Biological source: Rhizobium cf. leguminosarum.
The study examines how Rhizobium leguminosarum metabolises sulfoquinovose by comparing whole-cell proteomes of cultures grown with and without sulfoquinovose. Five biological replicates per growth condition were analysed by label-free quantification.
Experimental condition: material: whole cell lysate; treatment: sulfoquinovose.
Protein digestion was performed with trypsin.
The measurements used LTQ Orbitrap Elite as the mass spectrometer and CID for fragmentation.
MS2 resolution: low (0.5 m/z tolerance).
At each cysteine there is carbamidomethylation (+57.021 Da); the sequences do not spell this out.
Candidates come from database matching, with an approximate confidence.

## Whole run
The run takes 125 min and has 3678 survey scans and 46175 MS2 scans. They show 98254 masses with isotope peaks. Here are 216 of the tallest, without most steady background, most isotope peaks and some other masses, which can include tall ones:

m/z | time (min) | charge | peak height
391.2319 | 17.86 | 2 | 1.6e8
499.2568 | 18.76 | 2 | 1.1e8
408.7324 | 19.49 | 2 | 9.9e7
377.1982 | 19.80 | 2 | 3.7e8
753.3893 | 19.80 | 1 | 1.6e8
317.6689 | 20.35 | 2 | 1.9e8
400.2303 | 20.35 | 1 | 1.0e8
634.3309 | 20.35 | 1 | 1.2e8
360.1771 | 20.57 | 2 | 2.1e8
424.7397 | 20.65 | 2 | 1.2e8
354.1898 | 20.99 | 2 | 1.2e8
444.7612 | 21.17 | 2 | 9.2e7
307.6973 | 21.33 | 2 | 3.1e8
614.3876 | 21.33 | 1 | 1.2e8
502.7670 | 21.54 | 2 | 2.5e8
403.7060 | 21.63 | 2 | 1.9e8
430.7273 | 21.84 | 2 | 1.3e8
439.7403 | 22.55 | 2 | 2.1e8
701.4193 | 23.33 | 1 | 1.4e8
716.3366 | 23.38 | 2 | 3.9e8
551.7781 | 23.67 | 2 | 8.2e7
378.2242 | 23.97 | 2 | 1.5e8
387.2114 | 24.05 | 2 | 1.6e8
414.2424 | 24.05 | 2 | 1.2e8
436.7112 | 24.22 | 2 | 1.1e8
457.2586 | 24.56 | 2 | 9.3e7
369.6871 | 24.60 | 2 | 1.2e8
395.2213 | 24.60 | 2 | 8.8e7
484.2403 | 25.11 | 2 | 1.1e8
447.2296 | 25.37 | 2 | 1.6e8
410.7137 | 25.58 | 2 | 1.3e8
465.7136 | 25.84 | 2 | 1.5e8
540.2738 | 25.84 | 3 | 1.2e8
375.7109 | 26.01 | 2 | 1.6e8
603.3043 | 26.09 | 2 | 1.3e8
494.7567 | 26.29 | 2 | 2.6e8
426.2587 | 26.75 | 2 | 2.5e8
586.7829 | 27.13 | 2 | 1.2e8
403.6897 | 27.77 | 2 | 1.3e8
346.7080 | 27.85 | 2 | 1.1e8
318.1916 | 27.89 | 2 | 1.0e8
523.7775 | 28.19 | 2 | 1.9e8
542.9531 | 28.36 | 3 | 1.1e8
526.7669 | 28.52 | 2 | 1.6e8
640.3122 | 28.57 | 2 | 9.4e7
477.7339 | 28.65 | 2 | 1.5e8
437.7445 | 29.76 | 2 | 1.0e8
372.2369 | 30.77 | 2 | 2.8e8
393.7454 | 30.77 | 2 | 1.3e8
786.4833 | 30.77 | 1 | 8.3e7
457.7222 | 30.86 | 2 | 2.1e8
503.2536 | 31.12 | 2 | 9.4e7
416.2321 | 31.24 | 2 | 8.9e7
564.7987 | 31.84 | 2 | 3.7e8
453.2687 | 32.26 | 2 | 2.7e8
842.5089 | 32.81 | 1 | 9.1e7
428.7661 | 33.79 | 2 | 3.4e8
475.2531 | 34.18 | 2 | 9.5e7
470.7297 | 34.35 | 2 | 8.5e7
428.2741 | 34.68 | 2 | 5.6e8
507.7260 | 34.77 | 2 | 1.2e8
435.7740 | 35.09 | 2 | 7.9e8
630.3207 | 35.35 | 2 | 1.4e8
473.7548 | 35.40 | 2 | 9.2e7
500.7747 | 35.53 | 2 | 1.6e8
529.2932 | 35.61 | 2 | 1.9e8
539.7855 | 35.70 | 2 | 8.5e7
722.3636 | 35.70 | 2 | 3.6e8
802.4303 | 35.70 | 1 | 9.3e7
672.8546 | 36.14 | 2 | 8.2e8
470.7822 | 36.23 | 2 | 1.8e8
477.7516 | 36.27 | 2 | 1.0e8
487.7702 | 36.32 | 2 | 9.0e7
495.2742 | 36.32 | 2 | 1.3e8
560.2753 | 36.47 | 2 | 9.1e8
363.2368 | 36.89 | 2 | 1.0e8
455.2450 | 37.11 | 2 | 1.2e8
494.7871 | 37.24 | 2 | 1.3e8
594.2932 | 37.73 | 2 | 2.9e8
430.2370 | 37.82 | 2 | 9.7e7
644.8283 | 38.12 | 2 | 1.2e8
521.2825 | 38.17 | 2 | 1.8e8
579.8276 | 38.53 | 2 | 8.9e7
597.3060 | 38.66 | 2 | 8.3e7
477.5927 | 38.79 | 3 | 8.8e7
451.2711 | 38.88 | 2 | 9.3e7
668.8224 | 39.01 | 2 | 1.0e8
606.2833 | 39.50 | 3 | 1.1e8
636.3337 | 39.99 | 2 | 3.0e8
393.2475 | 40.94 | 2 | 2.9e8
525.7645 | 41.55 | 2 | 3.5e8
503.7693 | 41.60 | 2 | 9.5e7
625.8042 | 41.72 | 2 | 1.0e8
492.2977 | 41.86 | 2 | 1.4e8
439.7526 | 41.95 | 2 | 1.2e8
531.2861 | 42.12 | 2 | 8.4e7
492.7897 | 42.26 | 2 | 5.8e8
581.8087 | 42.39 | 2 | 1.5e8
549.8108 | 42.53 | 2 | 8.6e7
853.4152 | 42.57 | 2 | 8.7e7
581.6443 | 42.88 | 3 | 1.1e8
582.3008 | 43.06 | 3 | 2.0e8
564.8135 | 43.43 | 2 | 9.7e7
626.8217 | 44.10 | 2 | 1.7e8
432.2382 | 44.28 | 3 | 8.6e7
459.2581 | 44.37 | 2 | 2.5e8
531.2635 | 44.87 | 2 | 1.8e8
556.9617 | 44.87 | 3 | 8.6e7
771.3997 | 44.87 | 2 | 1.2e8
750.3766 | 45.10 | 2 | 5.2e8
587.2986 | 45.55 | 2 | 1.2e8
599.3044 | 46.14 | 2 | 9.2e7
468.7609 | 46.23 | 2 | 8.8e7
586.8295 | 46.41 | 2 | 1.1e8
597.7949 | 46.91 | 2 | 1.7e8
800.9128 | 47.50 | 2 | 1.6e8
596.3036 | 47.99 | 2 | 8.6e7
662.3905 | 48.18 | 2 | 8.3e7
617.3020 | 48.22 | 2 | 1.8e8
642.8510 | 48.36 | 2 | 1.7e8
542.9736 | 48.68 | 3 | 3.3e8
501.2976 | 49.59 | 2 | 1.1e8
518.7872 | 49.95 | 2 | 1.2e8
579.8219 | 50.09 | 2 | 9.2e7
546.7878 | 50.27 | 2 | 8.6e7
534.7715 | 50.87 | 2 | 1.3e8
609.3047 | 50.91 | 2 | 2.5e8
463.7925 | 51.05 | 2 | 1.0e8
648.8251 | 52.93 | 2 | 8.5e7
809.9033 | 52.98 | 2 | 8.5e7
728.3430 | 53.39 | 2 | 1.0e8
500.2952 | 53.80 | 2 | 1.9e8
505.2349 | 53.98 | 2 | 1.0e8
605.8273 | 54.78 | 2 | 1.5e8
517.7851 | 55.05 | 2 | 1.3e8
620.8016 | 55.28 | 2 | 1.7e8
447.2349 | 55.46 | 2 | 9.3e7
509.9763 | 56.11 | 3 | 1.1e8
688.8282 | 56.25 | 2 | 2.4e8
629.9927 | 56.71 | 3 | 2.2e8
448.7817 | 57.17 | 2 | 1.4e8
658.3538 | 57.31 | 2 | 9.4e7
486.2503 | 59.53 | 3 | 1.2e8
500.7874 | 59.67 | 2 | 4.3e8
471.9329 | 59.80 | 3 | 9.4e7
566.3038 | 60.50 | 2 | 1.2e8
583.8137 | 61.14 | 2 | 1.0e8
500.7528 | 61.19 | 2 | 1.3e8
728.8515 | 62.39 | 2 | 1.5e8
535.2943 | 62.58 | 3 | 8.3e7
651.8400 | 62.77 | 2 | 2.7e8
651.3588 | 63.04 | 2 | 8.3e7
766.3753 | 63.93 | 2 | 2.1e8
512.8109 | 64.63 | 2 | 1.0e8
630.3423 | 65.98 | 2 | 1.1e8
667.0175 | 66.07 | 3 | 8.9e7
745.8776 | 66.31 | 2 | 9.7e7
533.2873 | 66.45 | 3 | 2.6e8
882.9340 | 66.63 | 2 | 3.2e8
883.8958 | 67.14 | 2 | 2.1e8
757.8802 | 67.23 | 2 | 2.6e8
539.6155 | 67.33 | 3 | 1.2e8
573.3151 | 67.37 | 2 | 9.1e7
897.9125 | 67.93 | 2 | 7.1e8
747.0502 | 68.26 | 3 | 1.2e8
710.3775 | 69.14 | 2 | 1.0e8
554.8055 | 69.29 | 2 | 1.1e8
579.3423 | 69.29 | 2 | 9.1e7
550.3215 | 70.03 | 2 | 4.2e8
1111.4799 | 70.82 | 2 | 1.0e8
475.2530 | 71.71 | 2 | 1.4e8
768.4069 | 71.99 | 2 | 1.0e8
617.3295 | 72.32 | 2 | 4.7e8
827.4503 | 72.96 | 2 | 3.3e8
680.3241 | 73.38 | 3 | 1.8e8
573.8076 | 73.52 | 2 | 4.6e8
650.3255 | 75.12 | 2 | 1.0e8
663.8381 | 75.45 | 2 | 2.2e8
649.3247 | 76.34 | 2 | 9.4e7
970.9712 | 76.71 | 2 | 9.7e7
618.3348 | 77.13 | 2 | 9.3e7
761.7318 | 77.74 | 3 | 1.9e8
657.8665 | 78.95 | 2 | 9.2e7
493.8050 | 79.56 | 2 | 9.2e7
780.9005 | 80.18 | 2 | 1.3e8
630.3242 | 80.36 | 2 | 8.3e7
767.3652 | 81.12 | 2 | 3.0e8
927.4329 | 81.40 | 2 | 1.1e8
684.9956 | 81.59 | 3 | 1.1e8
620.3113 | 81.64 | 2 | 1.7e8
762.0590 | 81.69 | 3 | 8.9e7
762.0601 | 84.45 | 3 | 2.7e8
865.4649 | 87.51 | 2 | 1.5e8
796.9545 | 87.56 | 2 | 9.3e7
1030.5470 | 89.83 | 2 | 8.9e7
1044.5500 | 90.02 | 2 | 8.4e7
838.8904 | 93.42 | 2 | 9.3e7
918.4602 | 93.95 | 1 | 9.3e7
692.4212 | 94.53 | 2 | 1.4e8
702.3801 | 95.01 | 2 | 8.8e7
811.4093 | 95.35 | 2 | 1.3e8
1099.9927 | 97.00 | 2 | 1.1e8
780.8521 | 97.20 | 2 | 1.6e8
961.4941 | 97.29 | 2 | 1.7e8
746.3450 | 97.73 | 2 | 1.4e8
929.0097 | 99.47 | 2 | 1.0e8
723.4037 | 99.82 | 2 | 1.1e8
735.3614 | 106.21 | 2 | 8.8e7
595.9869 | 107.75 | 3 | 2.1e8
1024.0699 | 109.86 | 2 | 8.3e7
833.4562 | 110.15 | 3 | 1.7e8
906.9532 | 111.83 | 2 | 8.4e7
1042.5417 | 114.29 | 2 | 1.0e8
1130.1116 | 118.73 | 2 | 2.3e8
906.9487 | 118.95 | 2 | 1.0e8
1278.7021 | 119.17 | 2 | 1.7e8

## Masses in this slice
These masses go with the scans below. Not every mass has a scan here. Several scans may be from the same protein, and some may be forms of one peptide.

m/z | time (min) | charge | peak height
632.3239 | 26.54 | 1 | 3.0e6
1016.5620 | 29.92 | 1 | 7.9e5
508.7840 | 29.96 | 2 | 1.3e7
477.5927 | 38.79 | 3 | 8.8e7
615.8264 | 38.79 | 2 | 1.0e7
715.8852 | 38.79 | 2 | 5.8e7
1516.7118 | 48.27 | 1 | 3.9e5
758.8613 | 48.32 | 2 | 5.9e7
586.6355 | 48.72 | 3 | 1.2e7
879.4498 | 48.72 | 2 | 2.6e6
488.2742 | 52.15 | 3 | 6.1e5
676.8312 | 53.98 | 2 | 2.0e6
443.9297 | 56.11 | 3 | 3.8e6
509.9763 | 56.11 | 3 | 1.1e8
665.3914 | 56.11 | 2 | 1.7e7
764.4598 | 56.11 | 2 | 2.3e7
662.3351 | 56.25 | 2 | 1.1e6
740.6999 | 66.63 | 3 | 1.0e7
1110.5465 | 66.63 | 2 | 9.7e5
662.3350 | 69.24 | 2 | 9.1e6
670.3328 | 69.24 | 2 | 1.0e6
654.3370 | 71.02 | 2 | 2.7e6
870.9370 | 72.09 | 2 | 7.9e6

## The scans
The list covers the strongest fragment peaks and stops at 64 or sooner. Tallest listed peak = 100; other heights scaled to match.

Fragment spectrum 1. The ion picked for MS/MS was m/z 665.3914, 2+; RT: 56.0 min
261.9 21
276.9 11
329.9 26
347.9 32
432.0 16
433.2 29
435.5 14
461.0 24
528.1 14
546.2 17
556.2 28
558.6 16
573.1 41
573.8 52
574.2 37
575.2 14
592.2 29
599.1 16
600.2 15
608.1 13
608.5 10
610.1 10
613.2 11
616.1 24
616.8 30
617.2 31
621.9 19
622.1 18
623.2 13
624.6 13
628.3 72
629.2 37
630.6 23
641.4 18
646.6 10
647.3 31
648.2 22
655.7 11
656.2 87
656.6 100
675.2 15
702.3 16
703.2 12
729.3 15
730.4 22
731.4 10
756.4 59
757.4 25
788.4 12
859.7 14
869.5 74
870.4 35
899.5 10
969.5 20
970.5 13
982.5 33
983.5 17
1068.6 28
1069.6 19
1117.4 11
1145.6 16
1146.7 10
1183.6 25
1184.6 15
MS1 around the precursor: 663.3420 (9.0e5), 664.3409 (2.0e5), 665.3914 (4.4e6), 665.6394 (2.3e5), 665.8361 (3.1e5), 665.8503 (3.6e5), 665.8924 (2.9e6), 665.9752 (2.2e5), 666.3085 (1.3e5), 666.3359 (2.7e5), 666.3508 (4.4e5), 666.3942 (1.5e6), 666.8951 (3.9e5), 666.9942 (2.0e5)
Proposed peptides:
  PSYLLKPVAVDK 0.99
Fragment ions:
261.9 21 y2
276.9 11 ?
329.9 26 ?
347.9 32 b3
432.0 16 ?
433.2 29 a4
435.5 14 y8++
461.0 24 b4
528.1 14 ?
546.2 17 a5
556.2 28 b5-H2O
558.6 16 ?
573.1 41 ?
573.8 52 y10++
574.2 37 ?
575.2 14 ?
592.2 29 ?
599.1 16 ?
600.2 15 ?
608.1 13 ?
608.5 10 ?
610.1 10 ?
613.2 11 ?
616.1 24 ?
616.8 30 ?
617.2 31 y11++
621.9 19 ?
622.1 18 ?
623.2 13 ?
624.6 13 ?
628.3 72 y6
629.2 37 y6 isotope
630.6 23 ?
641.4 18 ?
646.6 10 ?
647.3 31 ?
648.2 22 ?
655.7 11 ?
656.2 87 ?
656.6 100 precursor-H2O++
675.2 15 ?
702.3 16 b6
703.2 12 ?
729.3 15 ?
730.4 22 ?
731.4 10 ?
756.4 59 y7
757.4 25 y7 isotope
788.4 12 ?
859.7 14 ?
869.5 74 y8
870.4 35 y8 isotope
899.5 10 ?
969.5 20 b9
970.5 13 b9 isotope
982.5 33 y9
983.5 17 y9 isotope
1068.6 28 b10
1069.6 19 b10 isotope
1117.4 11 ?
1145.6 16 y10
1146.7 10 y10 isotope
1183.6 25 b11
1184.6 15 b11 isotope

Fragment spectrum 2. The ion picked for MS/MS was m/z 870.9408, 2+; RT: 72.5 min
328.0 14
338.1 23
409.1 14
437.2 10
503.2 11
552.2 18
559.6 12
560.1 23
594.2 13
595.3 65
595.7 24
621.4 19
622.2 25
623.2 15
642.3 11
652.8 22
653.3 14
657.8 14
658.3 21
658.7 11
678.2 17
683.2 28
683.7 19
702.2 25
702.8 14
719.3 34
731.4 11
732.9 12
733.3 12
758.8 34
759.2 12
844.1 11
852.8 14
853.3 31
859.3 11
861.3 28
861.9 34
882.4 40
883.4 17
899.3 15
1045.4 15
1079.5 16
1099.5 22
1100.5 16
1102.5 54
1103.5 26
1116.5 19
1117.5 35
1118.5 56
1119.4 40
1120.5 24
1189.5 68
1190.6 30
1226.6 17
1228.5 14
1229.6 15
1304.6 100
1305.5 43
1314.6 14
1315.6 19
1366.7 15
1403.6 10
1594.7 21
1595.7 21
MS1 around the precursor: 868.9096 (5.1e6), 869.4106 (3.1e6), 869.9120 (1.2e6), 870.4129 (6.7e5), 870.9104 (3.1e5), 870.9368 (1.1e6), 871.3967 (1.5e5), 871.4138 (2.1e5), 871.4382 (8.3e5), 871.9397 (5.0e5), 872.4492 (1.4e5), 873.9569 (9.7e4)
Proposed peptides:
  [-17.0265]-QILVDSGYYSEDKLK 0.99
Fragment ions:
328.0 14 ?
338.1 23 b3
409.1 14 ?
437.2 10 b4
503.2 11 y4
552.2 18 b5
559.6 12 ?
560.1 23 ?
594.2 13 ?
595.3 65 y10++
595.7 24 ?
621.4 19 b6-H2O
622.2 25 b6-NH3
623.2 15 ?
642.3 11 ?
652.8 22 y11++
653.3 14 ?
657.8 14 ?
658.3 21 ?
658.7 11 ?
678.2 17 b7-H2O
683.2 28 ?
683.7 19 ?
702.2 25 y12++ or y6-NH3
702.8 14 ?
719.3 34 y6
731.4 11 ?
732.9 12 ?
733.3 12 ?
758.8 34 y13++
759.2 12 ?
844.1 11 ?
852.8 14 ?
853.3 31 ?
859.3 11 b8
861.3 28 ?
861.9 34 precursor-H2O++
882.4 40 y7
883.4 17 y7 isotope
899.3 15 ?
1045.4 15 y8
1079.5 16 ?
1099.5 22 ?
1100.5 16 ?
1102.5 54 y9
1103.5 26 y9 isotope
1116.5 19 ?
1117.5 35 ?
1118.5 56 ?
1119.4 40 ?
1120.5 24 ?
1189.5 68 y10
1190.6 30 y10 isotope
1226.6 17 ?
1228.5 14 ?
1229.6 15 ?
1304.6 100 y11
1305.5 43 y11 isotope
1314.6 14 ?
1315.6 19 ?
1366.7 15 ?
1403.6 10 y12
1594.7 21 b14
1595.7 21 b14 isotope

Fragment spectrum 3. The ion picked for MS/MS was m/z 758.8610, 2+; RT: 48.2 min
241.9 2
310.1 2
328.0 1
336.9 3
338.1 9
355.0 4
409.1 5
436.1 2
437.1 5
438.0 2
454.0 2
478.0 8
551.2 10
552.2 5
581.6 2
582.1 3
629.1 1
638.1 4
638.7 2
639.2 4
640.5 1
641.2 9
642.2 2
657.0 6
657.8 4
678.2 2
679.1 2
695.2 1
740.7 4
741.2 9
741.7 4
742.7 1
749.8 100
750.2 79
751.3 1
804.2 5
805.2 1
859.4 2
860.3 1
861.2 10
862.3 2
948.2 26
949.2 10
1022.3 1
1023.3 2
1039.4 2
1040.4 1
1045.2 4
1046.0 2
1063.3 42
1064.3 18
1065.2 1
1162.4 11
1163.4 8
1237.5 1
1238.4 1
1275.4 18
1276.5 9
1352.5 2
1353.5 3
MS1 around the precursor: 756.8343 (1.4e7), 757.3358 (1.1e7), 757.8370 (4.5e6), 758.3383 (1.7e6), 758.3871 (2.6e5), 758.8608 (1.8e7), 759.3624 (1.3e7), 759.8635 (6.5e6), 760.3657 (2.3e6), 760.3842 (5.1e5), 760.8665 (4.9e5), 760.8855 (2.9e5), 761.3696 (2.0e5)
Proposed peptides:
  QILVDSGYYSEDK 0.99
Fragment ions:
241.9 2 ?
310.1 2 ?
328.0 1 ?
336.9 3 ?
338.1 9 b3-NH3
355.0 4 b3
409.1 5 ?
436.1 2 ?
437.1 5 b4-NH3
438.0 2 b4-NH3 isotope
454.0 2 b4
478.0 8 y4
551.2 10 b5-H2O
552.2 5 ?
581.6 2 ?
582.1 3 y10++
629.1 1 ?
638.1 4 ?
638.7 2 y11++
639.2 4 ?
640.5 1 ?
641.2 9 y5
642.2 2 y5 isotope
657.0 6 ?
657.8 4 ?
678.2 2 ?
679.1 2 ?
695.2 1 ?
740.7 4 ?
741.2 9 ?
741.7 4 ?
742.7 1 ?
749.8 100 precursor-H2O++
750.2 79 ?
751.3 1 ?
804.2 5 y6
805.2 1 y6 isotope
859.4 2 ?
860.3 1 ?
861.2 10 y7
862.3 2 y7 isotope
948.2 26 y8
949.2 10 y8 isotope
1022.3 1 ?
1023.3 2 ?
1039.4 2 b9
1040.4 1 b9 isotope
1045.2 4 y9-H2O
1046.0 2 y9-H2O isotope
1063.3 42 y9
1064.3 18 y9 isotope
1065.2 1 ?
1162.4 11 y10
1163.4 8 y10 isotope
1237.5 1 b11-H2O
1238.4 1 ?
1275.4 18 y11
1276.5 9 y11 isotope
1352.5 2 ?
1353.5 3 b12-NH3

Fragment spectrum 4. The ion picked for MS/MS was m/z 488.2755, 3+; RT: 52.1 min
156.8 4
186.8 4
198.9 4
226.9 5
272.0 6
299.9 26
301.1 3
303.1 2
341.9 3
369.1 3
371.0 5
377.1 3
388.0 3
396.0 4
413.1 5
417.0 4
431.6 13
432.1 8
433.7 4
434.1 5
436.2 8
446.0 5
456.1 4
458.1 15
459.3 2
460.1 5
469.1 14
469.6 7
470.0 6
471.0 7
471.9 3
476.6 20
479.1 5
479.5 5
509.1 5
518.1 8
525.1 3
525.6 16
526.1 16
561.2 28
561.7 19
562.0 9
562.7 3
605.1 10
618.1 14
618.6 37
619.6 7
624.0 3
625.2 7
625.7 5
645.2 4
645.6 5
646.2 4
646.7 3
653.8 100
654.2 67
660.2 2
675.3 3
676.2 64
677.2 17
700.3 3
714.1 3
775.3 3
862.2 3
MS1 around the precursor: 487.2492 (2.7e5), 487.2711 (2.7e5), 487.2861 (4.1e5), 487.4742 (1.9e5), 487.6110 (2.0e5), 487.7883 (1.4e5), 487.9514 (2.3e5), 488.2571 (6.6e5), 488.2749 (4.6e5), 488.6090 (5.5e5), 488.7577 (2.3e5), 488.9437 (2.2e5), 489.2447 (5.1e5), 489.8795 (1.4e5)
Proposed peptides:
  GVGQALALHAVEAAR 0.99
Fragment ions:
156.8 4 ?
186.8 4 ?
198.9 4 ?
226.9 5 ?
272.0 6 ?
299.9 26 ?
301.1 3 ?
303.1 2 ?
341.9 3 ?
369.1 3 ?
371.0 5 ?
377.1 3 ?
388.0 3 ?
396.0 4 ?
413.1 5 b5
417.0 4 ?
431.6 13 ?
432.1 8 ?
433.7 4 ?
434.1 5 ?
436.2 8 ?
446.0 5 ?
456.1 4 ?
458.1 15 ?
459.3 2 ?
460.1 5 ?
469.1 14 y9++
469.6 7 ?
470.0 6 ?
471.0 7 ?
471.9 3 ?
476.6 20 ?
479.1 5 ?
479.5 5 ?
509.1 5 ?
518.1 8 ?
525.1 3 ?
525.6 16 y10++
526.1 16 ?
561.2 28 y11++
561.7 19 ?
562.0 9 ?
562.7 3 ?
605.1 10 ?
618.1 14 ?
618.6 37 ?
619.6 7 ?
624.0 3 ?
625.2 7 ?
625.7 5 ?
645.2 4 ?
645.6 5 ?
646.2 4 ?
646.7 3 ?
653.8 100 y13++
654.2 67 ?
660.2 2 ?
675.3 3 ?
676.2 64 ?
677.2 17 ?
700.3 3 ?
714.1 3 ?
775.3 3 ?
862.2 3 ?

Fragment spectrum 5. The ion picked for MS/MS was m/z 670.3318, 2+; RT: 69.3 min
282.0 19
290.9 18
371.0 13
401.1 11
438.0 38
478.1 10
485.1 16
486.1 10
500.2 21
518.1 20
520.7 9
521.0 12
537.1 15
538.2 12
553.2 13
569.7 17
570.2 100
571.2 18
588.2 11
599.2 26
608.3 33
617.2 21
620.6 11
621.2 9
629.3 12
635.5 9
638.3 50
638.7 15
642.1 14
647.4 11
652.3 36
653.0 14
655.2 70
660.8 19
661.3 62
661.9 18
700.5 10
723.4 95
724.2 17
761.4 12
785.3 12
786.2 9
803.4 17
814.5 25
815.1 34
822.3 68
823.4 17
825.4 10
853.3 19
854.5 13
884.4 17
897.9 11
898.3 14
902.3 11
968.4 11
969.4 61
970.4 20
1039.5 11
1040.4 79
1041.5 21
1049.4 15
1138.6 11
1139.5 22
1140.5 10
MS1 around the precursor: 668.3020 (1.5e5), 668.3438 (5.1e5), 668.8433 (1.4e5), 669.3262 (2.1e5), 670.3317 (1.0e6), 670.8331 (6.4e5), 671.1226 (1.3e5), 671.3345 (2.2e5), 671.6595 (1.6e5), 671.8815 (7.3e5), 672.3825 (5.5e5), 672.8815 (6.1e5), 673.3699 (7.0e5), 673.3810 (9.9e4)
Proposed peptides:
  VTVAM[+15.9949]VDAVM[+15.9949]SGK 0.99
Fragment ions:
282.0 19 b3-H2O
290.9 18 y3
371.0 13 b4
401.1 11 ?
438.0 38 y4
478.1 10 ?
485.1 16 ?
486.1 10 ?
500.2 21 b5-H2O
518.1 20 b5
520.7 9 y10++
521.0 12 ?
537.1 15 y5
538.2 12 ?
553.2 13 ?
569.7 17 ?
570.2 100 y11++
571.2 18 ?
588.2 11 ?
599.2 26 b6-H2O
608.3 33 y6
617.2 21 b6
620.6 11 ?
621.2 9 ?
629.3 12 ?
635.5 9 ?
638.3 50 ?
638.7 15 ?
642.1 14 ?
647.4 11 ?
652.3 36 ?
653.0 14 ?
655.2 70 ?
660.8 19 ?
661.3 62 precursor-H2O++
661.9 18 ?
700.5 10 ?
723.4 95 y7
724.2 17 y7 isotope
761.4 12 ?
785.3 12 b8-H2O
786.2 9 ?
803.4 17 b8
814.5 25 ?
815.1 34 ?
822.3 68 y8
823.4 17 y8 isotope
825.4 10 ?
853.3 19 ?
854.5 13 ?
884.4 17 b9-H2O
897.9 11 ?
898.3 14 ?
902.3 11 b9
968.4 11 ?
969.4 61 y9
970.4 20 y9 isotope
1039.5 11 ?
1040.4 79 y10
1041.5 21 y10 isotope
1049.4 15 b10
1138.6 11 ?
1139.5 22 y11
1140.5 10 y11 isotope

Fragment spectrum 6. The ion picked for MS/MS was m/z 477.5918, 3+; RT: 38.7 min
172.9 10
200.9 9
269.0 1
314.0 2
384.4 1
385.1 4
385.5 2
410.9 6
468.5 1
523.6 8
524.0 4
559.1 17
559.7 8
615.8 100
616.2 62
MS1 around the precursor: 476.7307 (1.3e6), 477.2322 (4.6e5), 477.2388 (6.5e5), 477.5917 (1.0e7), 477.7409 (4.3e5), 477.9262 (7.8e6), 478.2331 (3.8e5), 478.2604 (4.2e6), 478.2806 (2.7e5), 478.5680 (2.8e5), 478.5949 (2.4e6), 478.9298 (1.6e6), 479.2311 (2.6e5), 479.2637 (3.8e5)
Proposed peptides:
  SIIAGEQHSTIFK 0.90
Fragment ions:
172.9 10 a2
200.9 9 b2
269.0 1 ?
314.0 2 b3
384.4 1 ?
385.1 4 b4
385.5 2 ?
410.9 6 y11+++
468.5 1 ?
523.6 8 y9++
524.0 4 ?
559.1 17 y10++
559.7 8 ?
615.8 100 y11++
616.2 62 ?

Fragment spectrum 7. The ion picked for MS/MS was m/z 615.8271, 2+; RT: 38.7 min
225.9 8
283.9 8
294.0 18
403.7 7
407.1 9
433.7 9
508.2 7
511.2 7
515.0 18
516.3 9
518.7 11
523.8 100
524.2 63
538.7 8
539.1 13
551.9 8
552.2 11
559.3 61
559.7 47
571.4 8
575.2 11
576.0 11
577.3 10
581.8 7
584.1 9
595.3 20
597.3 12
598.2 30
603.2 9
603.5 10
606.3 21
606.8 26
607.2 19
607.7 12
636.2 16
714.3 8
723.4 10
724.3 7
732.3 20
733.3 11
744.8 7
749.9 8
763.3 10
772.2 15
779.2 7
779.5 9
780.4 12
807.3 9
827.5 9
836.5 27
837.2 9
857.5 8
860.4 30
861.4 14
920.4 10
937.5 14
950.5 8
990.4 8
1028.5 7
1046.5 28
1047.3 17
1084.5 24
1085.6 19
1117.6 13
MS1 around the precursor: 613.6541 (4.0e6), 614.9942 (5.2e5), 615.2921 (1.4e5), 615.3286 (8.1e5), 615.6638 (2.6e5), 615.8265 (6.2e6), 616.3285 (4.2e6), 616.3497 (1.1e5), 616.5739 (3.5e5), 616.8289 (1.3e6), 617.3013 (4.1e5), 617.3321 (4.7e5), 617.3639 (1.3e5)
Proposed peptides:
  IAGEQHSTIFK 0.99
Fragment ions:
225.9 8 ?
283.9 8 ?
294.0 18 y2
403.7 7 ?
407.1 9 y3
433.7 9 ?
508.2 7 y4
511.2 7 ?
515.0 18 ?
516.3 9 ?
518.7 11 ?
523.8 100 y9++
524.2 63 ?
538.7 8 ?
539.1 13 ?
551.9 8 ?
552.2 11 ?
559.3 61 y10++
559.7 47 ?
571.4 8 ?
575.2 11 ?
576.0 11 ?
577.3 10 y5-H2O
581.8 7 ?
584.1 9 ?
595.3 20 y5
597.3 12 ?
598.2 30 ?
603.2 9 ?
603.5 10 ?
606.3 21 ?
606.8 26 precursor-H2O++
607.2 19 ?
607.7 12 ?
636.2 16 b6
714.3 8 ?
723.4 10 b7
724.3 7 ?
732.3 20 y6
733.3 11 y6 isotope
744.8 7 ?
749.9 8 ?
763.3 10 ?
772.2 15 ?
779.2 7 ?
779.5 9 ?
780.4 12 ?
807.3 9 b8-NH3
827.5 9 ?
836.5 27 ?
837.2 9 ?
857.5 8 ?
860.4 30 y7
861.4 14 y7 isotope
920.4 10 b9-NH3
937.5 14 b9
950.5 8 ?
990.4 8 ?
1028.5 7 y9-H2O
1046.5 28 y9
1047.3 17 y9 isotope
1084.5 24 b10
1085.6 19 b10 isotope
1117.6 13 y10

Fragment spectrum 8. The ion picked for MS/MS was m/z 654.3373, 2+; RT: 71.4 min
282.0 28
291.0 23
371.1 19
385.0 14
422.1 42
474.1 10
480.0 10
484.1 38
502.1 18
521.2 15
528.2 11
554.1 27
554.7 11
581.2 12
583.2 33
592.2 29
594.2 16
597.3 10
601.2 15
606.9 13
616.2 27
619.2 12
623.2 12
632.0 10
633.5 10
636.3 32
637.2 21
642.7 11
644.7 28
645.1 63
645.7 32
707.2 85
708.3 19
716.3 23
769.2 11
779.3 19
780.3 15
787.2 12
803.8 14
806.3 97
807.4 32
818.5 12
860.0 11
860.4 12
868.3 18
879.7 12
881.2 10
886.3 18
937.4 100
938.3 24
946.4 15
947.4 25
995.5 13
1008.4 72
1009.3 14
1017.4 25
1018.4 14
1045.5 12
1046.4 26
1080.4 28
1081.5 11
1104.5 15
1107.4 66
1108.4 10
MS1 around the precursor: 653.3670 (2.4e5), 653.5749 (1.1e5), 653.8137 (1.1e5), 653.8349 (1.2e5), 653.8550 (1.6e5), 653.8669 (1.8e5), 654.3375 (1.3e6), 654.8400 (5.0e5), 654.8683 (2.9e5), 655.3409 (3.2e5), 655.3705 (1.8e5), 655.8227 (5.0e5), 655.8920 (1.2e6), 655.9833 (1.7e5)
Relative to scan 5, the neutral mass is about 31.99 Da lighter. Recurring here: that scan's b4 and y3. Moved by the same mass: that scan's b10 to 1017.4, y9 to 937.4, y10 to 1008.4, y11 to 1107.4.
Proposed peptides:
  VTVAMVDAVMSGK 0.99
Fragment ions:
282.0 28 b3-H2O
291.0 23 y3
371.1 19 b4
385.0 14 ?
422.1 42 y4
474.1 10 a5
480.0 10 ?
484.1 38 b5-H2O
502.1 18 b5
521.2 15 y5
528.2 11 ?
554.1 27 ?
554.7 11 ?
581.2 12 ?
583.2 33 b6-H2O
592.2 29 y6
594.2 16 ?
597.3 10 ?
601.2 15 b6
606.9 13 ?
616.2 27 ?
619.2 12 ?
623.2 12 ?
632.0 10 ?
633.5 10 ?
636.3 32 ?
637.2 21 ?
642.7 11 ?
644.7 28 ?
645.1 63 precursor-H2O++
645.7 32 ?
707.2 85 y7
708.3 19 y7 isotope
716.3 23 b7
769.2 11 b8-H2O
779.3 19 ?
780.3 15 ?
787.2 12 ?
803.8 14 ?
806.3 97 y8
807.4 32 y8 isotope
818.5 12 ?
860.0 11 ?
860.4 12 ?
868.3 18 b9-H2O
879.7 12 ?
881.2 10 ?
886.3 18 b9
937.4 100 y9
938.3 24 y9 isotope
946.4 15 ?
947.4 25 ?
995.5 13 ?
1008.4 72 y10
1009.3 14 y10 isotope
1017.4 25 b10
1018.4 14 b10 isotope
1045.5 12 ?
1046.4 26 ?
1080.4 28 ?
1081.5 11 ?
1104.5 15 b11
1107.4 66 y11
1108.4 10 y11 isotope

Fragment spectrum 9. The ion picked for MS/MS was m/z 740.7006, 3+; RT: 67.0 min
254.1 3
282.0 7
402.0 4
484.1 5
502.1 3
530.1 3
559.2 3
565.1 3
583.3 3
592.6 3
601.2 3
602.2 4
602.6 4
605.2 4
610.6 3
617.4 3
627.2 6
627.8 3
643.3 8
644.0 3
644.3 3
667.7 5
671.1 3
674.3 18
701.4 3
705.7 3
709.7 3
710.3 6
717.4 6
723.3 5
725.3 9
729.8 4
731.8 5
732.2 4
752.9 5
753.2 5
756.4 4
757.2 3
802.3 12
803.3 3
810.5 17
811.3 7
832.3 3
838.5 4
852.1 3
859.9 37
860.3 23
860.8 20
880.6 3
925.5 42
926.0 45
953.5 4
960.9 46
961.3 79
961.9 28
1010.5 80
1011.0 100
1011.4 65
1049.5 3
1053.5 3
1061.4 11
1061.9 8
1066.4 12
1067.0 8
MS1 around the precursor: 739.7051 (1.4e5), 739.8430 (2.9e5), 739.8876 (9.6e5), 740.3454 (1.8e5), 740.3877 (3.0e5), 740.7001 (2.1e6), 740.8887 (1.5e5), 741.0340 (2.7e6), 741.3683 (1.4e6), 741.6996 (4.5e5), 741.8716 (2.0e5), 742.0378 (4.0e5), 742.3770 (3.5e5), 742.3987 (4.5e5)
Proposed peptides:
  VTVAMVDAVMSGKEPEVNDTK 0.99
Fragment ions:
254.1 3 ?
282.0 7 ?
402.0 4 ?
484.1 5 ?
502.1 3 ?
530.1 3 ?
559.2 3 ?
565.1 3 ?
583.3 3 ?
592.6 3 ?
601.2 3 b6
602.2 4 ?
602.6 4 ?
605.2 4 ?
610.6 3 ?
617.4 3 ?
627.2 6 ?
627.8 3 ?
643.3 8 ?
644.0 3 ?
644.3 3 ?
667.7 5 ?
671.1 3 ?
674.3 18 y19+++
701.4 3 ?
705.7 3 ?
709.7 3 ?
710.3 6 ?
717.4 6 y13++
723.3 5 ?
725.3 9 ?
729.8 4 ?
731.8 5 ?
732.2 4 ?
752.9 5 y14++
753.2 5 ?
756.4 4 ?
757.2 3 ?
802.3 12 y7
803.3 3 y7 isotope
810.5 17 y15++
811.3 7 ?
832.3 3 ?
838.5 4 ?
852.1 3 ?
859.9 37 y16++
860.3 23 ?
860.8 20 ?
880.6 3 ?
925.5 42 y17++
926.0 45 ?
953.5 4 ?
960.9 46 ?
961.3 79 y18++
961.9 28 ?
1010.5 80 ?
1011.0 100 y19++
1011.4 65 ?
1049.5 3 ?
1053.5 3 ?
1061.4 11 y20++
1061.9 8 ?
1066.4 12 ?
1067.0 8 ?

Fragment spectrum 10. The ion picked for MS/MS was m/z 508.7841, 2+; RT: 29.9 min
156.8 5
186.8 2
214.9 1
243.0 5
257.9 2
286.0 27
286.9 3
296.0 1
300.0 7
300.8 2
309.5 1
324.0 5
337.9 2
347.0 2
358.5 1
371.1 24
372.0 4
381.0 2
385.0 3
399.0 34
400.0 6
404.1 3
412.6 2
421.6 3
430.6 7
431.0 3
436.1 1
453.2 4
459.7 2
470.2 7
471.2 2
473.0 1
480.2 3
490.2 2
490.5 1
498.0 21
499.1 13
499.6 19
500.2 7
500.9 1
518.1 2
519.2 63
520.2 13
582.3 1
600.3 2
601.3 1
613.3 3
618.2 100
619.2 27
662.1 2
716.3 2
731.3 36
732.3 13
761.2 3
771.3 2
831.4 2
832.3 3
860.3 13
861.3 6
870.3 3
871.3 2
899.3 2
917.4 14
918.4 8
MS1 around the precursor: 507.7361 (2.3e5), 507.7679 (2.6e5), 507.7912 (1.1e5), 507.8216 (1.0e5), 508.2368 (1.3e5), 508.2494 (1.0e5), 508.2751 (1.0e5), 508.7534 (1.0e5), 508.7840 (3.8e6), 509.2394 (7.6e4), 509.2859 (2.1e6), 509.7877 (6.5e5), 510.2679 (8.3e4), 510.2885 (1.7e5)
Proposed peptides:
  AIEALDGTVK 0.85
Fragment ions:
156.8 5 ?
186.8 2 ?
214.9 1 ?
243.0 5 ?
257.9 2 ?
286.0 27 a3
286.9 3 ?
296.0 1 ?
300.0 7 ?
300.8 2 ?
309.5 1 ?
324.0 5 ?
337.9 2 ?
347.0 2 ?
358.5 1 ?
371.1 24 ?
372.0 4 ?
381.0 2 ?
385.0 3 b4
399.0 34 ?
400.0 6 ?
404.1 3 y4
412.6 2 ?
421.6 3 ?
430.6 7 ?
431.0 3 ?
436.1 1 ?
453.2 4 ?
459.7 2 ?
470.2 7 ?
471.2 2 ?
473.0 1 ?
480.2 3 b5-H2O
490.2 2 ?
490.5 1 ?
498.0 21 b5
499.1 13 ?
499.6 19 precursor-H2O++
500.2 7 ?
500.9 1 ?
518.1 2 ?
519.2 63 y5
520.2 13 y5 isotope
582.3 1 ?
600.3 2 ?
601.3 1 ?
613.3 3 b6
618.2 100 ?
619.2 27 ?
662.1 2 ?
716.3 2 ?
731.3 36 ?
732.3 13 ?
761.2 3 ?
771.3 2 ?
831.4 2 ?
832.3 3 y8
860.3 13 ?
861.3 6 ?
870.3 3 b9
871.3 2 ?
899.3 2 ?
917.4 14 ?
918.4 8 ?

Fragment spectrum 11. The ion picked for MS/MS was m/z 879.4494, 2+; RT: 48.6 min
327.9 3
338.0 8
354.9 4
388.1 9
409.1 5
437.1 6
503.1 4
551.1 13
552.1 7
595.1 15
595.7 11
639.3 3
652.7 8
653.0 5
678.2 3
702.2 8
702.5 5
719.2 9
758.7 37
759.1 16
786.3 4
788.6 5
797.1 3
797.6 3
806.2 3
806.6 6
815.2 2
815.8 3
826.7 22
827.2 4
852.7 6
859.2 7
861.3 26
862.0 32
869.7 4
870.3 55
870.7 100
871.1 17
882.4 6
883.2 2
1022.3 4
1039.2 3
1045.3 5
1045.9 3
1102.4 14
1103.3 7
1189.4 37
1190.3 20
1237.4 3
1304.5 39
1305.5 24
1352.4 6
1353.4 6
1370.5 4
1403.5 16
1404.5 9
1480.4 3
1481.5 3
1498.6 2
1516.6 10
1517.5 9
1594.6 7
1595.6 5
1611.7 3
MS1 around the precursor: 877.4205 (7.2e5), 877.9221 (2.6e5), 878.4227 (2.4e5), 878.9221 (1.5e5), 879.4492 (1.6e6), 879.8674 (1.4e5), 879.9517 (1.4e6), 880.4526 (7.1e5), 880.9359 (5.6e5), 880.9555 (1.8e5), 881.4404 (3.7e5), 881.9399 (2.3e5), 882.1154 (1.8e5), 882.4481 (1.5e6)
Compared with scan 2, this peptide measures about 17.02 Da heavier. Shared peaks include that scan's y8, y9, y10, y10++, y11, y11++, y12 and y13++.
Proposed peptides:
  QILVDSGYYSEDKLK 0.99
Fragment ions:
327.9 3 ?
338.0 8 b3-NH3
354.9 4 ?
388.1 9 y3
409.1 5 ?
437.1 6 b4-NH3
503.1 4 y4
551.1 13 b5-H2O
552.1 7 ?
595.1 15 y10++
595.7 11 ?
639.3 3 b6-NH3
652.7 8 y11++
653.0 5 ?
678.2 3 ?
702.2 8 ?
702.5 5 ?
719.2 9 y6
758.7 37 y13++
759.1 16 ?
786.3 4 ?
788.6 5 ?
797.1 3 ?
797.6 3 ?
806.2 3 ?
806.6 6 ?
815.2 2 y14++
815.8 3 ?
826.7 22 ?
827.2 4 ?
852.7 6 ?
859.2 7 b8-NH3
861.3 26 ?
862.0 32 ?
869.7 4 ?
870.3 55 ?
870.7 100 precursor-H2O++
871.1 17 ?
882.4 6 y7
883.2 2 y7 isotope
1022.3 4 b9-NH3
1039.2 3 ?
1045.3 5 y8
1045.9 3 ?
1102.4 14 y9
1103.3 7 y9 isotope
1189.4 37 y10
1190.3 20 y10 isotope
1237.4 3 b11-H2O
1304.5 39 y11
1305.5 24 y11 isotope
1352.4 6 b12-H2O
1353.4 6 b12-NH3
1370.5 4 b12
1403.5 16 y12
1404.5 9 y12 isotope
1480.4 3 ?
1481.5 3 b13-NH3
1498.6 2 ?
1516.6 10 y13
1517.5 9 y13 isotope
1594.6 7 b14-NH3
1595.6 5 b14-NH3 isotope
1611.7 3 ?

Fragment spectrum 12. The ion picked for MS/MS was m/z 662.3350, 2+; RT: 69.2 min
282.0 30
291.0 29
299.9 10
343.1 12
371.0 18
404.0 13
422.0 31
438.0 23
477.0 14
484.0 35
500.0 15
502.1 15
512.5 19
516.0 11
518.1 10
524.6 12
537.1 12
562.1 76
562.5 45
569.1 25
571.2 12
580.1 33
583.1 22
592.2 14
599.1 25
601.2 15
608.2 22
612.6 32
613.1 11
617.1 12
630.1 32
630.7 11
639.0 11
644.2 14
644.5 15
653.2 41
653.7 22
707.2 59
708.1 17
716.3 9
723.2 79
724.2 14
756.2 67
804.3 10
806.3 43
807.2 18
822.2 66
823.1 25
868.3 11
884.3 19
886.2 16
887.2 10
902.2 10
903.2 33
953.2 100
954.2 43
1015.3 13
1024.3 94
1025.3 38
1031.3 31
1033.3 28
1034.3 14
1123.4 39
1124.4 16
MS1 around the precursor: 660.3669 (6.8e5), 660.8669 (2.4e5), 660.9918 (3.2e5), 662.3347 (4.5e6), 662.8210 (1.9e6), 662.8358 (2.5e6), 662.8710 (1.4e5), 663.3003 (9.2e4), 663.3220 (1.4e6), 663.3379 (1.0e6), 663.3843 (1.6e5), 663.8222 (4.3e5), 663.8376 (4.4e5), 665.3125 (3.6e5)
Against scan 5, the neutral mass is about 15.99 Da lighter. The peaks in common include scan 5's b4, y3, y4, y5, y6, y7 and y8. Moved by the same mass: scan 5's b5 to 502.1, b6 to 601.2, b9 to 886.2, b10 to 1033.3, y9 to 953.2.
Proposed peptides:
  VTVAMVDAVM[+15.9949]SGK 0.99
Fragment ions:
282.0 30 b3-H2O
291.0 29 y3
299.9 10 b3
343.1 12 a4
371.0 18 b4
404.0 13 ?
422.0 31 ?
438.0 23 y4
477.0 14 ?
484.0 35 b5-H2O
500.0 15 ?
502.1 15 b5
512.5 19 y10++
516.0 11 ?
518.1 10 ?
524.6 12 ?
537.1 12 y5
562.1 76 y11++
562.5 45 ?
569.1 25 ?
571.2 12 ?
580.1 33 ?
583.1 22 b6-H2O
592.2 14 ?
599.1 25 ?
601.2 15 b6
608.2 22 y6
612.6 32 y12++
613.1 11 ?
617.1 12 ?
630.1 32 ?
630.7 11 ?
639.0 11 ?
644.2 14 ?
644.5 15 ?
653.2 41 precursor-H2O++
653.7 22 ?
707.2 59 ?
708.1 17 ?
716.3 9 b7
723.2 79 y7
724.2 14 y7 isotope
756.2 67 ?
804.3 10 ?
806.3 43 ?
807.2 18 ?
822.2 66 y8
823.1 25 y8 isotope
868.3 11 b9-H2O
884.3 19 ?
886.2 16 b9
887.2 10 b9 isotope
902.2 10 ?
903.2 33 ?
953.2 100 y9
954.2 43 y9 isotope
1015.3 13 b10-H2O
1024.3 94 y10
1025.3 38 y10 isotope
1031.3 31 ?
1033.3 28 b10
1034.3 14 b10 isotope
1123.4 39 y11
1124.4 16 y11 isotope

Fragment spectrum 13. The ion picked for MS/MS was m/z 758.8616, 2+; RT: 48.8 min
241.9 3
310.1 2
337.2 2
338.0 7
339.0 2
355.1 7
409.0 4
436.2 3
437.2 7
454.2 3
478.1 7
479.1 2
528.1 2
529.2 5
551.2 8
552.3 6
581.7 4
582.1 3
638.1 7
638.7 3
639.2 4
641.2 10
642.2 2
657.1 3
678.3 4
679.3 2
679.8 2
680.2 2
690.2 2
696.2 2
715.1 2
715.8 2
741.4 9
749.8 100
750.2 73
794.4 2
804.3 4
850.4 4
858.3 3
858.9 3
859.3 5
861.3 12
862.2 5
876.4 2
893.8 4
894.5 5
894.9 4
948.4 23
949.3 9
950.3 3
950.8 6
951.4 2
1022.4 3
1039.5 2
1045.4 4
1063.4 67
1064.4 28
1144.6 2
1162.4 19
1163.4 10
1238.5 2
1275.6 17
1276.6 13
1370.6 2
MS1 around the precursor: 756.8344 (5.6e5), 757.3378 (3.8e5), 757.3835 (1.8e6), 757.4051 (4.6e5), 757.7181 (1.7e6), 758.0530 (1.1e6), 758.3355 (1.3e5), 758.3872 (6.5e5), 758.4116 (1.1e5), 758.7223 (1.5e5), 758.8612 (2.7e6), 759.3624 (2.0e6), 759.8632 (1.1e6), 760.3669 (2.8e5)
The same precursor as scan 3. Shared peaks include that scan's y5, y6, y7, y8, y9, y10, y10++ and y11.
Proposed peptides:
  QILVDSGYYSEDK 0.99
Fragment ions:
241.9 3 ?
310.1 2 ?
337.2 2 b3-H2O
338.0 7 b3-NH3
339.0 2 ?
355.1 7 b3
409.0 4 ?
436.2 3 b4-H2O
437.2 7 b4-NH3
454.2 3 b4
478.1 7 y4
479.1 2 y4 isotope
528.1 2 ?
529.2 5 ?
551.2 8 b5-H2O
552.3 6 ?
581.7 4 y10++
582.1 3 ?
638.1 7 ?
638.7 3 ?
639.2 4 ?
641.2 10 y5
642.2 2 y5 isotope
657.1 3 ?
678.3 4 ?
679.3 2 ?
679.8 2 ?
680.2 2 ?
690.2 2 ?
696.2 2 ?
715.1 2 ?
715.8 2 ?
741.4 9 ?
749.8 100 precursor-H2O++
750.2 73 ?
794.4 2 ?
804.3 4 y6
850.4 4 ?
858.3 3 b8-H2O
858.9 3 ?
859.3 5 b8-NH3
861.3 12 y7
862.2 5 y7 isotope
876.4 2 b8
893.8 4 ?
894.5 5 ?
894.9 4 ?
948.4 23 y8
949.3 9 y8 isotope
950.3 3 ?
950.8 6 ?
951.4 2 ?
1022.4 3 b9-NH3
1039.5 2 b9
1045.4 4 y9-H2O
1063.4 67 y9
1064.4 28 y9 isotope
1144.6 2 ?
1162.4 19 y10
1163.4 10 y10 isotope
1238.5 2 b11-NH3
1275.6 17 y11
1276.6 13 y11 isotope
1370.6 2 ?

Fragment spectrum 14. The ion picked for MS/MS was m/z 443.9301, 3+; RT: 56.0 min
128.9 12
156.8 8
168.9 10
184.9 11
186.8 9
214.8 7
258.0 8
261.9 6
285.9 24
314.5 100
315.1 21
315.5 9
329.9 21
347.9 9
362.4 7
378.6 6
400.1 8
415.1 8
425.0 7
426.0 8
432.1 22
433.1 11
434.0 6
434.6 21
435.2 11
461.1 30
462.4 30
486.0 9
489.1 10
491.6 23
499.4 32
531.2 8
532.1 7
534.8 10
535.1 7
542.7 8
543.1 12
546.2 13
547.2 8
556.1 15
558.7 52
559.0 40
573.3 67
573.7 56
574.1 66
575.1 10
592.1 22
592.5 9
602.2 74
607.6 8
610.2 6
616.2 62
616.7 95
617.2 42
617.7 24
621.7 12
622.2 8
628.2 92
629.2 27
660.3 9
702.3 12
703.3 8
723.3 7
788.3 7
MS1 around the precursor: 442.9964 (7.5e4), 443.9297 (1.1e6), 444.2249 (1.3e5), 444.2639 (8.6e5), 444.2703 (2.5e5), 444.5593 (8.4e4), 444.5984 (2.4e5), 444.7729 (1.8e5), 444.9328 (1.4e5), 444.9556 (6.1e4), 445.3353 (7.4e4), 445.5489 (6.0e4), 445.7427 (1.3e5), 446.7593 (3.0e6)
Same neutral mass as scan 1, in a different charge state and at about the same time. Shared peaks include scan 1's b3, b4, b6, y2, y6, y8++ and y11++.
Proposed peptides:
  PSYLLKPVAVDK 0.99
Fragment ions:
128.9 12 y1-H2O
156.8 8 a2
168.9 10 ?
184.9 11 b2
186.8 9 ?
214.8 7 ?
258.0 8 ?
261.9 6 y2
285.9 24 ?
314.5 100 y6++
315.1 21 ?
315.5 9 ?
329.9 21 b3-H2O
347.9 9 b3
362.4 7 ?
378.6 6 y7++
400.1 8 b7++
415.1 8 y4-NH3
425.0 7 ?
426.0 8 ?
432.1 22 y4
433.1 11 ?
434.0 6 ?
434.6 21 ?
435.2 11 y8++
461.1 30 b4
462.4 30 ?
486.0 9 ?
489.1 10 ?
491.6 23 y9++
499.4 32 ?
531.2 8 y5
532.1 7 ?
534.8 10 b10++
535.1 7 ?
542.7 8 ?
543.1 12 ?
546.2 13 a5
547.2 8 ?
556.1 15 b5-H2O
558.7 52 ?
559.0 40 ?
573.3 67 y10++
573.7 56 ?
574.1 66 ?
575.1 10 ?
592.1 22 b11++
592.5 9 ?
602.2 74 ?
607.6 8 ?
610.2 6 y6-H2O
616.2 62 ?
616.7 95 y11++
617.2 42 ?
617.7 24 ?
621.7 12 ?
622.2 8 ?
628.2 92 y6
629.2 27 y6 isotope
660.3 9 ?
702.3 12 b6
703.3 8 ?
723.3 7 ?
788.3 7 ?

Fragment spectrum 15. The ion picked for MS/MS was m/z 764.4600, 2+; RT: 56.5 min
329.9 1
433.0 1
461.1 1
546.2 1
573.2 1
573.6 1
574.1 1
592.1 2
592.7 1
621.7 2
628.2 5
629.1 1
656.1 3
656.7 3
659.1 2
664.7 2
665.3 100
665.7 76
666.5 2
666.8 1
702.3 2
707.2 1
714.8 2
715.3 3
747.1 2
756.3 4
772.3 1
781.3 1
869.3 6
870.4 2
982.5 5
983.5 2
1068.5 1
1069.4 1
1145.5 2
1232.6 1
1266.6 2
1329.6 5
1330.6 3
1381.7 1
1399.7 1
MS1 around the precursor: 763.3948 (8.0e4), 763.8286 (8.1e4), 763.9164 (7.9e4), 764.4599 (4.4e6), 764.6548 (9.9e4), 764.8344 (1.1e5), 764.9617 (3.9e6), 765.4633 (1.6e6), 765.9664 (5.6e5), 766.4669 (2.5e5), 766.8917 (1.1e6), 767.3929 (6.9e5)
Compared with scan 1, this peptide measures about 198.14 Da heavier. The two peak together, so the shorter may have broken off the longer in the ion source. Shared peaks include that scan's y6, y7, y8 and y9. Shifted by that mass: that scan's b10 to 1266.6 (b12 here), b11 to 1381.7 (b13 here).
Proposed peptides:
  VVPSYLLKPVAVDK 0.99
Fragment ions:
329.9 1 ?
433.0 1 ?
461.1 1 ?
546.2 1 ?
573.2 1 ?
573.6 1 ?
574.1 1 ?
592.1 2 ?
592.7 1 ?
621.7 2 ?
628.2 5 y6
629.1 1 y6 isotope
656.1 3 ?
656.7 3 ?
659.1 2 ?
664.7 2 ?
665.3 100 y12++
665.7 76 ?
666.5 2 ?
666.8 1 ?
702.3 2 ?
707.2 1 ?
714.8 2 ?
715.3 3 y13++
747.1 2 ?
756.3 4 y7
772.3 1 b7
781.3 1 ?
869.3 6 y8
870.4 2 y8 isotope
982.5 5 y9
983.5 2 y9 isotope
1068.5 1 ?
1069.4 1 ?
1145.5 2 ?
1232.6 1 ?
1266.6 2 b12
1329.6 5 y12
1330.6 3 y12 isotope
1381.7 1 b13
1399.7 1 ?

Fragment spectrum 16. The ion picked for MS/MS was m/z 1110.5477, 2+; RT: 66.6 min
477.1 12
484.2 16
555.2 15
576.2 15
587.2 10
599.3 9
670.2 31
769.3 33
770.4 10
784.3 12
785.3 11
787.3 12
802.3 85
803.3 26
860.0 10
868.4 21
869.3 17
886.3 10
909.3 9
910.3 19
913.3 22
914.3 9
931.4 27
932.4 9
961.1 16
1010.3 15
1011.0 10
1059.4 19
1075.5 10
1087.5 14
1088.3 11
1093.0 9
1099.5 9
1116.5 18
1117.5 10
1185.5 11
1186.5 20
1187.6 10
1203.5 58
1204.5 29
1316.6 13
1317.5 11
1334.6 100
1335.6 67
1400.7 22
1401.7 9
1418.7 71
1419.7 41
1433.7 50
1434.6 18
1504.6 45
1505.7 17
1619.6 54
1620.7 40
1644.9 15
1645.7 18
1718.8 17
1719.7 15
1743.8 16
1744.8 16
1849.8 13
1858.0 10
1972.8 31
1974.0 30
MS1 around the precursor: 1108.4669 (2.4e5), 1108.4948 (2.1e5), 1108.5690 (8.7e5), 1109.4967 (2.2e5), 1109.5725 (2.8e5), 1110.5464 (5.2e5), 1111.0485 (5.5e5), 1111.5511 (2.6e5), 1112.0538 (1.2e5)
Same neutral mass as scan 9, at another charge and at about the same time. Recurring here: that scan's y7, y16++ and y18++.
Proposed peptides:
  VTVAMVDAVMSGKEPEVNDTK 0.99
Fragment ions:
477.1 12 y4
484.2 16 b5-H2O
555.2 15 ?
576.2 15 y5
587.2 10 ?
599.3 9 ?
670.2 31 ?
769.3 33 b8-H2O
770.4 10 b8-H2O isotope
784.3 12 y7-H2O
785.3 11 ?
787.3 12 b8
802.3 85 y7
803.3 26 y7 isotope
860.0 10 y16++
868.4 21 b9-H2O
869.3 17 ?
886.3 10 b9
909.3 9 ?
910.3 19 ?
913.3 22 y8-H2O
914.3 9 ?
931.4 27 y8
932.4 9 y8 isotope
961.1 16 y18++
1010.3 15 y19++
1011.0 10 ?
1059.4 19 y9
1075.5 10 ?
1087.5 14 ?
1088.3 11 ?
1093.0 9 ?
1099.5 9 y10-NH3
1116.5 18 y10
1117.5 10 y10 isotope
1185.5 11 y11-H2O
1186.5 20 y11-NH3
1187.6 10 y11-NH3 isotope
1203.5 58 y11
1204.5 29 y11 isotope
1316.6 13 y12-H2O
1317.5 11 ?
1334.6 100 y12
1335.6 67 y12 isotope
1400.7 22 ?
1401.7 9 ?
1418.7 71 b14
1419.7 41 b14 isotope
1433.7 50 y13
1434.6 18 y13 isotope
1504.6 45 y14
1505.7 17 y14 isotope
1619.6 54 y15
1620.7 40 y15 isotope
1644.9 15 ?
1645.7 18 ?
1718.8 17 y16
1719.7 15 y16 isotope
1743.8 16 b17
1744.8 16 b17 isotope
1849.8 13 y17
1858.0 10 b18
1972.8 31 b19
1974.0 30 b19 isotope

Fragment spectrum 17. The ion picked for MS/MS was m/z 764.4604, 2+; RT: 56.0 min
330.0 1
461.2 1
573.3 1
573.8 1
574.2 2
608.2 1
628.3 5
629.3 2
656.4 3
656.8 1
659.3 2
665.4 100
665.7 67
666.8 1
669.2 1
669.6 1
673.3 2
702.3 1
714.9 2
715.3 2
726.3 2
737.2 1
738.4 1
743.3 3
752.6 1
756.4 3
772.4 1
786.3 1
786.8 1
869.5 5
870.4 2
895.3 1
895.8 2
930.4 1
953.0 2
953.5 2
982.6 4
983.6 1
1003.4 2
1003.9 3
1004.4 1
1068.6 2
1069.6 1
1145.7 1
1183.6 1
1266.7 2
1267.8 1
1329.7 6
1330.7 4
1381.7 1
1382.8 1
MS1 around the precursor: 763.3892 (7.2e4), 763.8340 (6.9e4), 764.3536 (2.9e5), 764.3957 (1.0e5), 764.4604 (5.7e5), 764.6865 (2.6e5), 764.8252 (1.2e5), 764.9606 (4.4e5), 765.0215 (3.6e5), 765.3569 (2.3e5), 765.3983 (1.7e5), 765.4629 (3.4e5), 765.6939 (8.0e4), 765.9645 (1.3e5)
Same precursor as scan 15 and at about the same time. Recurring here: that scan's y6, y7, y8, y9, y12, y12++ and y13++.
Proposed peptides:
  VVPSYLLKPVAVDK 0.99
Fragment ions:
330.0 1 ?
461.2 1 ?
573.3 1 ?
573.8 1 ?
574.2 2 ?
608.2 1 ?
628.3 5 y6
629.3 2 y6 isotope
656.4 3 y12-H2O++
656.8 1 ?
659.3 2 b6
665.4 100 y12++
665.7 67 ?
666.8 1 ?
669.2 1 ?
669.6 1 ?
673.3 2 ?
702.3 1 ?
714.9 2 y13++
715.3 2 ?
726.3 2 ?
737.2 1 ?
738.4 1 ?
743.3 3 ?
752.6 1 ?
756.4 3 y7
772.4 1 ?
786.3 1 ?
786.8 1 ?
869.5 5 y8
870.4 2 y8 isotope
895.3 1 ?
895.8 2 ?
930.4 1 ?
953.0 2 ?
953.5 2 ?
982.6 4 y9
983.6 1 y9 isotope
1003.4 2 ?
1003.9 3 ?
1004.4 1 ?
1068.6 2 ?
1069.6 1 ?
1145.7 1 ?
1183.6 1 ?
1266.7 2 ?
1267.8 1 ?
1329.7 6 y12
1330.7 4 y12 isotope
1381.7 1 ?
1382.8 1 ?

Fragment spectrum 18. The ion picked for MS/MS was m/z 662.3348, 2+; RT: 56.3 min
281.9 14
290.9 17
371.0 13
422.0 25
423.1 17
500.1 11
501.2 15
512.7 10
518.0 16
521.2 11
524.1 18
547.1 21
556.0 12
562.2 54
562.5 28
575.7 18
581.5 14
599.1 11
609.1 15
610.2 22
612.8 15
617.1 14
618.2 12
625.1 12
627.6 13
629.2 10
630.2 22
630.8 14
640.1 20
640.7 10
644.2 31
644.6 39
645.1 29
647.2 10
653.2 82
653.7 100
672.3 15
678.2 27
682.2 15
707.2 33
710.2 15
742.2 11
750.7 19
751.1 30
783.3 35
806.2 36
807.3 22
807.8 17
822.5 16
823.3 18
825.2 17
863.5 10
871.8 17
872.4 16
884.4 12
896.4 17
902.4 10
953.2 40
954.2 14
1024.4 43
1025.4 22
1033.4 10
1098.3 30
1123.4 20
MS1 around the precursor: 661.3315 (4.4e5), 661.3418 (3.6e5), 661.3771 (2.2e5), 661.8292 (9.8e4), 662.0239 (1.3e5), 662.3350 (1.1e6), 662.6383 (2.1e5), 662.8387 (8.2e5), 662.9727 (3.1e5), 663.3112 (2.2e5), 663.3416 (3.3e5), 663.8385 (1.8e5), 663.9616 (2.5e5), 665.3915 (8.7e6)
The same precursor as scan 12, but 13 min earlier. A modification may sit on another residue here, which would move the fragments between the two sites. Shared peaks include scan 12's b10, y3, y9, y10, y10++, y11, y11++ and y12++.
Proposed peptides:
  VTVAM[+15.9949]VDAVMSGK 0.99
Fragment ions:
281.9 14 ?
290.9 17 y3
371.0 13 b4
422.0 25 y4
423.1 17 ?
500.1 11 b5-H2O
501.2 15 ?
512.7 10 y10++
518.0 16 b5
521.2 11 y5
524.1 18 ?
547.1 21 ?
556.0 12 ?
562.2 54 y11++
562.5 28 ?
575.7 18 ?
581.5 14 ?
599.1 11 b6-H2O
609.1 15 ?
610.2 22 ?
612.8 15 y12++
617.1 14 b6
618.2 12 ?
625.1 12 ?
627.6 13 ?
629.2 10 ?
630.2 22 ?
630.8 14 ?
640.1 20 ?
640.7 10 ?
644.2 31 ?
644.6 39 ?
645.1 29 ?
647.2 10 ?
653.2 82 precursor-H2O++
653.7 100 ?
672.3 15 ?
678.2 27 ?
682.2 15 ?
707.2 33 y7
710.2 15 ?
742.2 11 ?
750.7 19 ?
751.1 30 ?
783.3 35 ?
806.2 36 y8
807.3 22 y8 isotope
807.8 17 ?
822.5 16 ?
823.3 18 ?
825.2 17 ?
863.5 10 ?
871.8 17 ?
872.4 16 ?
884.4 12 ?
896.4 17 ?
902.4 10 b9
953.2 40 y9
954.2 14 y9 isotope
1024.4 43 y10
1025.4 22 y10 isotope
1033.4 10 b10
1098.3 30 ?
1123.4 20 y11

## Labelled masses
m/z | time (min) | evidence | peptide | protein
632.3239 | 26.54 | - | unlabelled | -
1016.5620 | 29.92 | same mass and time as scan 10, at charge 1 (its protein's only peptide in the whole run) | AIEALDGTVK | Myb-like domain-containing protein (A0A7K3VEZ8) (rests on one peptide)
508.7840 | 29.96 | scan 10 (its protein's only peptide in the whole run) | AIEALDGTVK | Myb-like domain-containing protein (A0A7K3VEZ8) (rests on one peptide)
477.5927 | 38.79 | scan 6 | SIIAGEQHSTIFK | Periplasmic binding protein domain family protein (A0A179BR41)
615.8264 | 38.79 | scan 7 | IAGEQHSTIFK | Periplasmic binding protein domain family protein (A0A179BR41)
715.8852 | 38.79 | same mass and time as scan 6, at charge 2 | SIIAGEQHSTIFK | Periplasmic binding protein domain family protein (A0A179BR41)
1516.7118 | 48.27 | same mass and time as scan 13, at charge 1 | QILVDSGYYSEDK | Periplasmic binding protein domain family protein (A0A179BR41)
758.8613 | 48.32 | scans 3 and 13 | QILVDSGYYSEDK | Periplasmic binding protein domain family protein (A0A179BR41)
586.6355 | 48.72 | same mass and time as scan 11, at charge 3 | QILVDSGYYSEDKLK | Periplasmic binding protein domain family protein (A0A179BR41)
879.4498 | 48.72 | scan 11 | QILVDSGYYSEDKLK | Periplasmic binding protein domain family protein (A0A179BR41)
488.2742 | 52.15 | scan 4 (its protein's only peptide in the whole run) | GVGQALALHAVEAAR | Acetyltransferase (A0A154IGI3) (rests on one peptide)
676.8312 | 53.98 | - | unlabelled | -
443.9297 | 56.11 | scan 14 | PSYLLKPVAVDK | Periplasmic binding protein domain family protein (A0A179BR41)
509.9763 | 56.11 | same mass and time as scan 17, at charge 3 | VVPSYLLKPVAVDK | Periplasmic binding protein domain family protein (A0A179BR41)
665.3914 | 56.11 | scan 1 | PSYLLKPVAVDK | Periplasmic binding protein domain family protein (A0A179BR41)
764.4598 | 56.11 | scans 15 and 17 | VVPSYLLKPVAVDK | Periplasmic binding protein domain family protein (A0A179BR41)
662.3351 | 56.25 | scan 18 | VTVAM[+15.9949]VDAVMSGK | Periplasmic binding protein domain family protein (A0A179BR41)
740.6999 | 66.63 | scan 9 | VTVAMVDAVMSGKEPEVNDTK | Periplasmic binding protein domain family protein (A0A179BR41)
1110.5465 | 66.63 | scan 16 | VTVAMVDAVMSGKEPEVNDTK | Periplasmic binding protein domain family protein (A0A179BR41)
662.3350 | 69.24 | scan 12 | VTVAMVDAVM[+15.9949]SGK | Periplasmic binding protein domain family protein (A0A179BR41)
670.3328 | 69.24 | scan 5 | VTVAM[+15.9949]VDAVM[+15.9949]SGK | Periplasmic binding protein domain family protein (A0A179BR41)
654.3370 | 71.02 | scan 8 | VTVAMVDAVMSGK | Periplasmic binding protein domain family protein (A0A179BR41)
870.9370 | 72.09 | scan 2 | [-17.0265]-QILVDSGYYSEDKLK | Periplasmic binding protein domain family protein (A0A179BR41)

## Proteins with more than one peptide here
- Scans 1, 2, 3, 5, 6, 7, 8, 9, 11, 12, 13, 14, 15, 16, 17 and 18: 8 peptides of Periplasmic binding protein domain family protein (A4U53_02920, A0A179BR41, Rhizobium leguminosarum). These scans cover residues 274-286, 294-314, 322-335 and 340-354 of its 354 residues.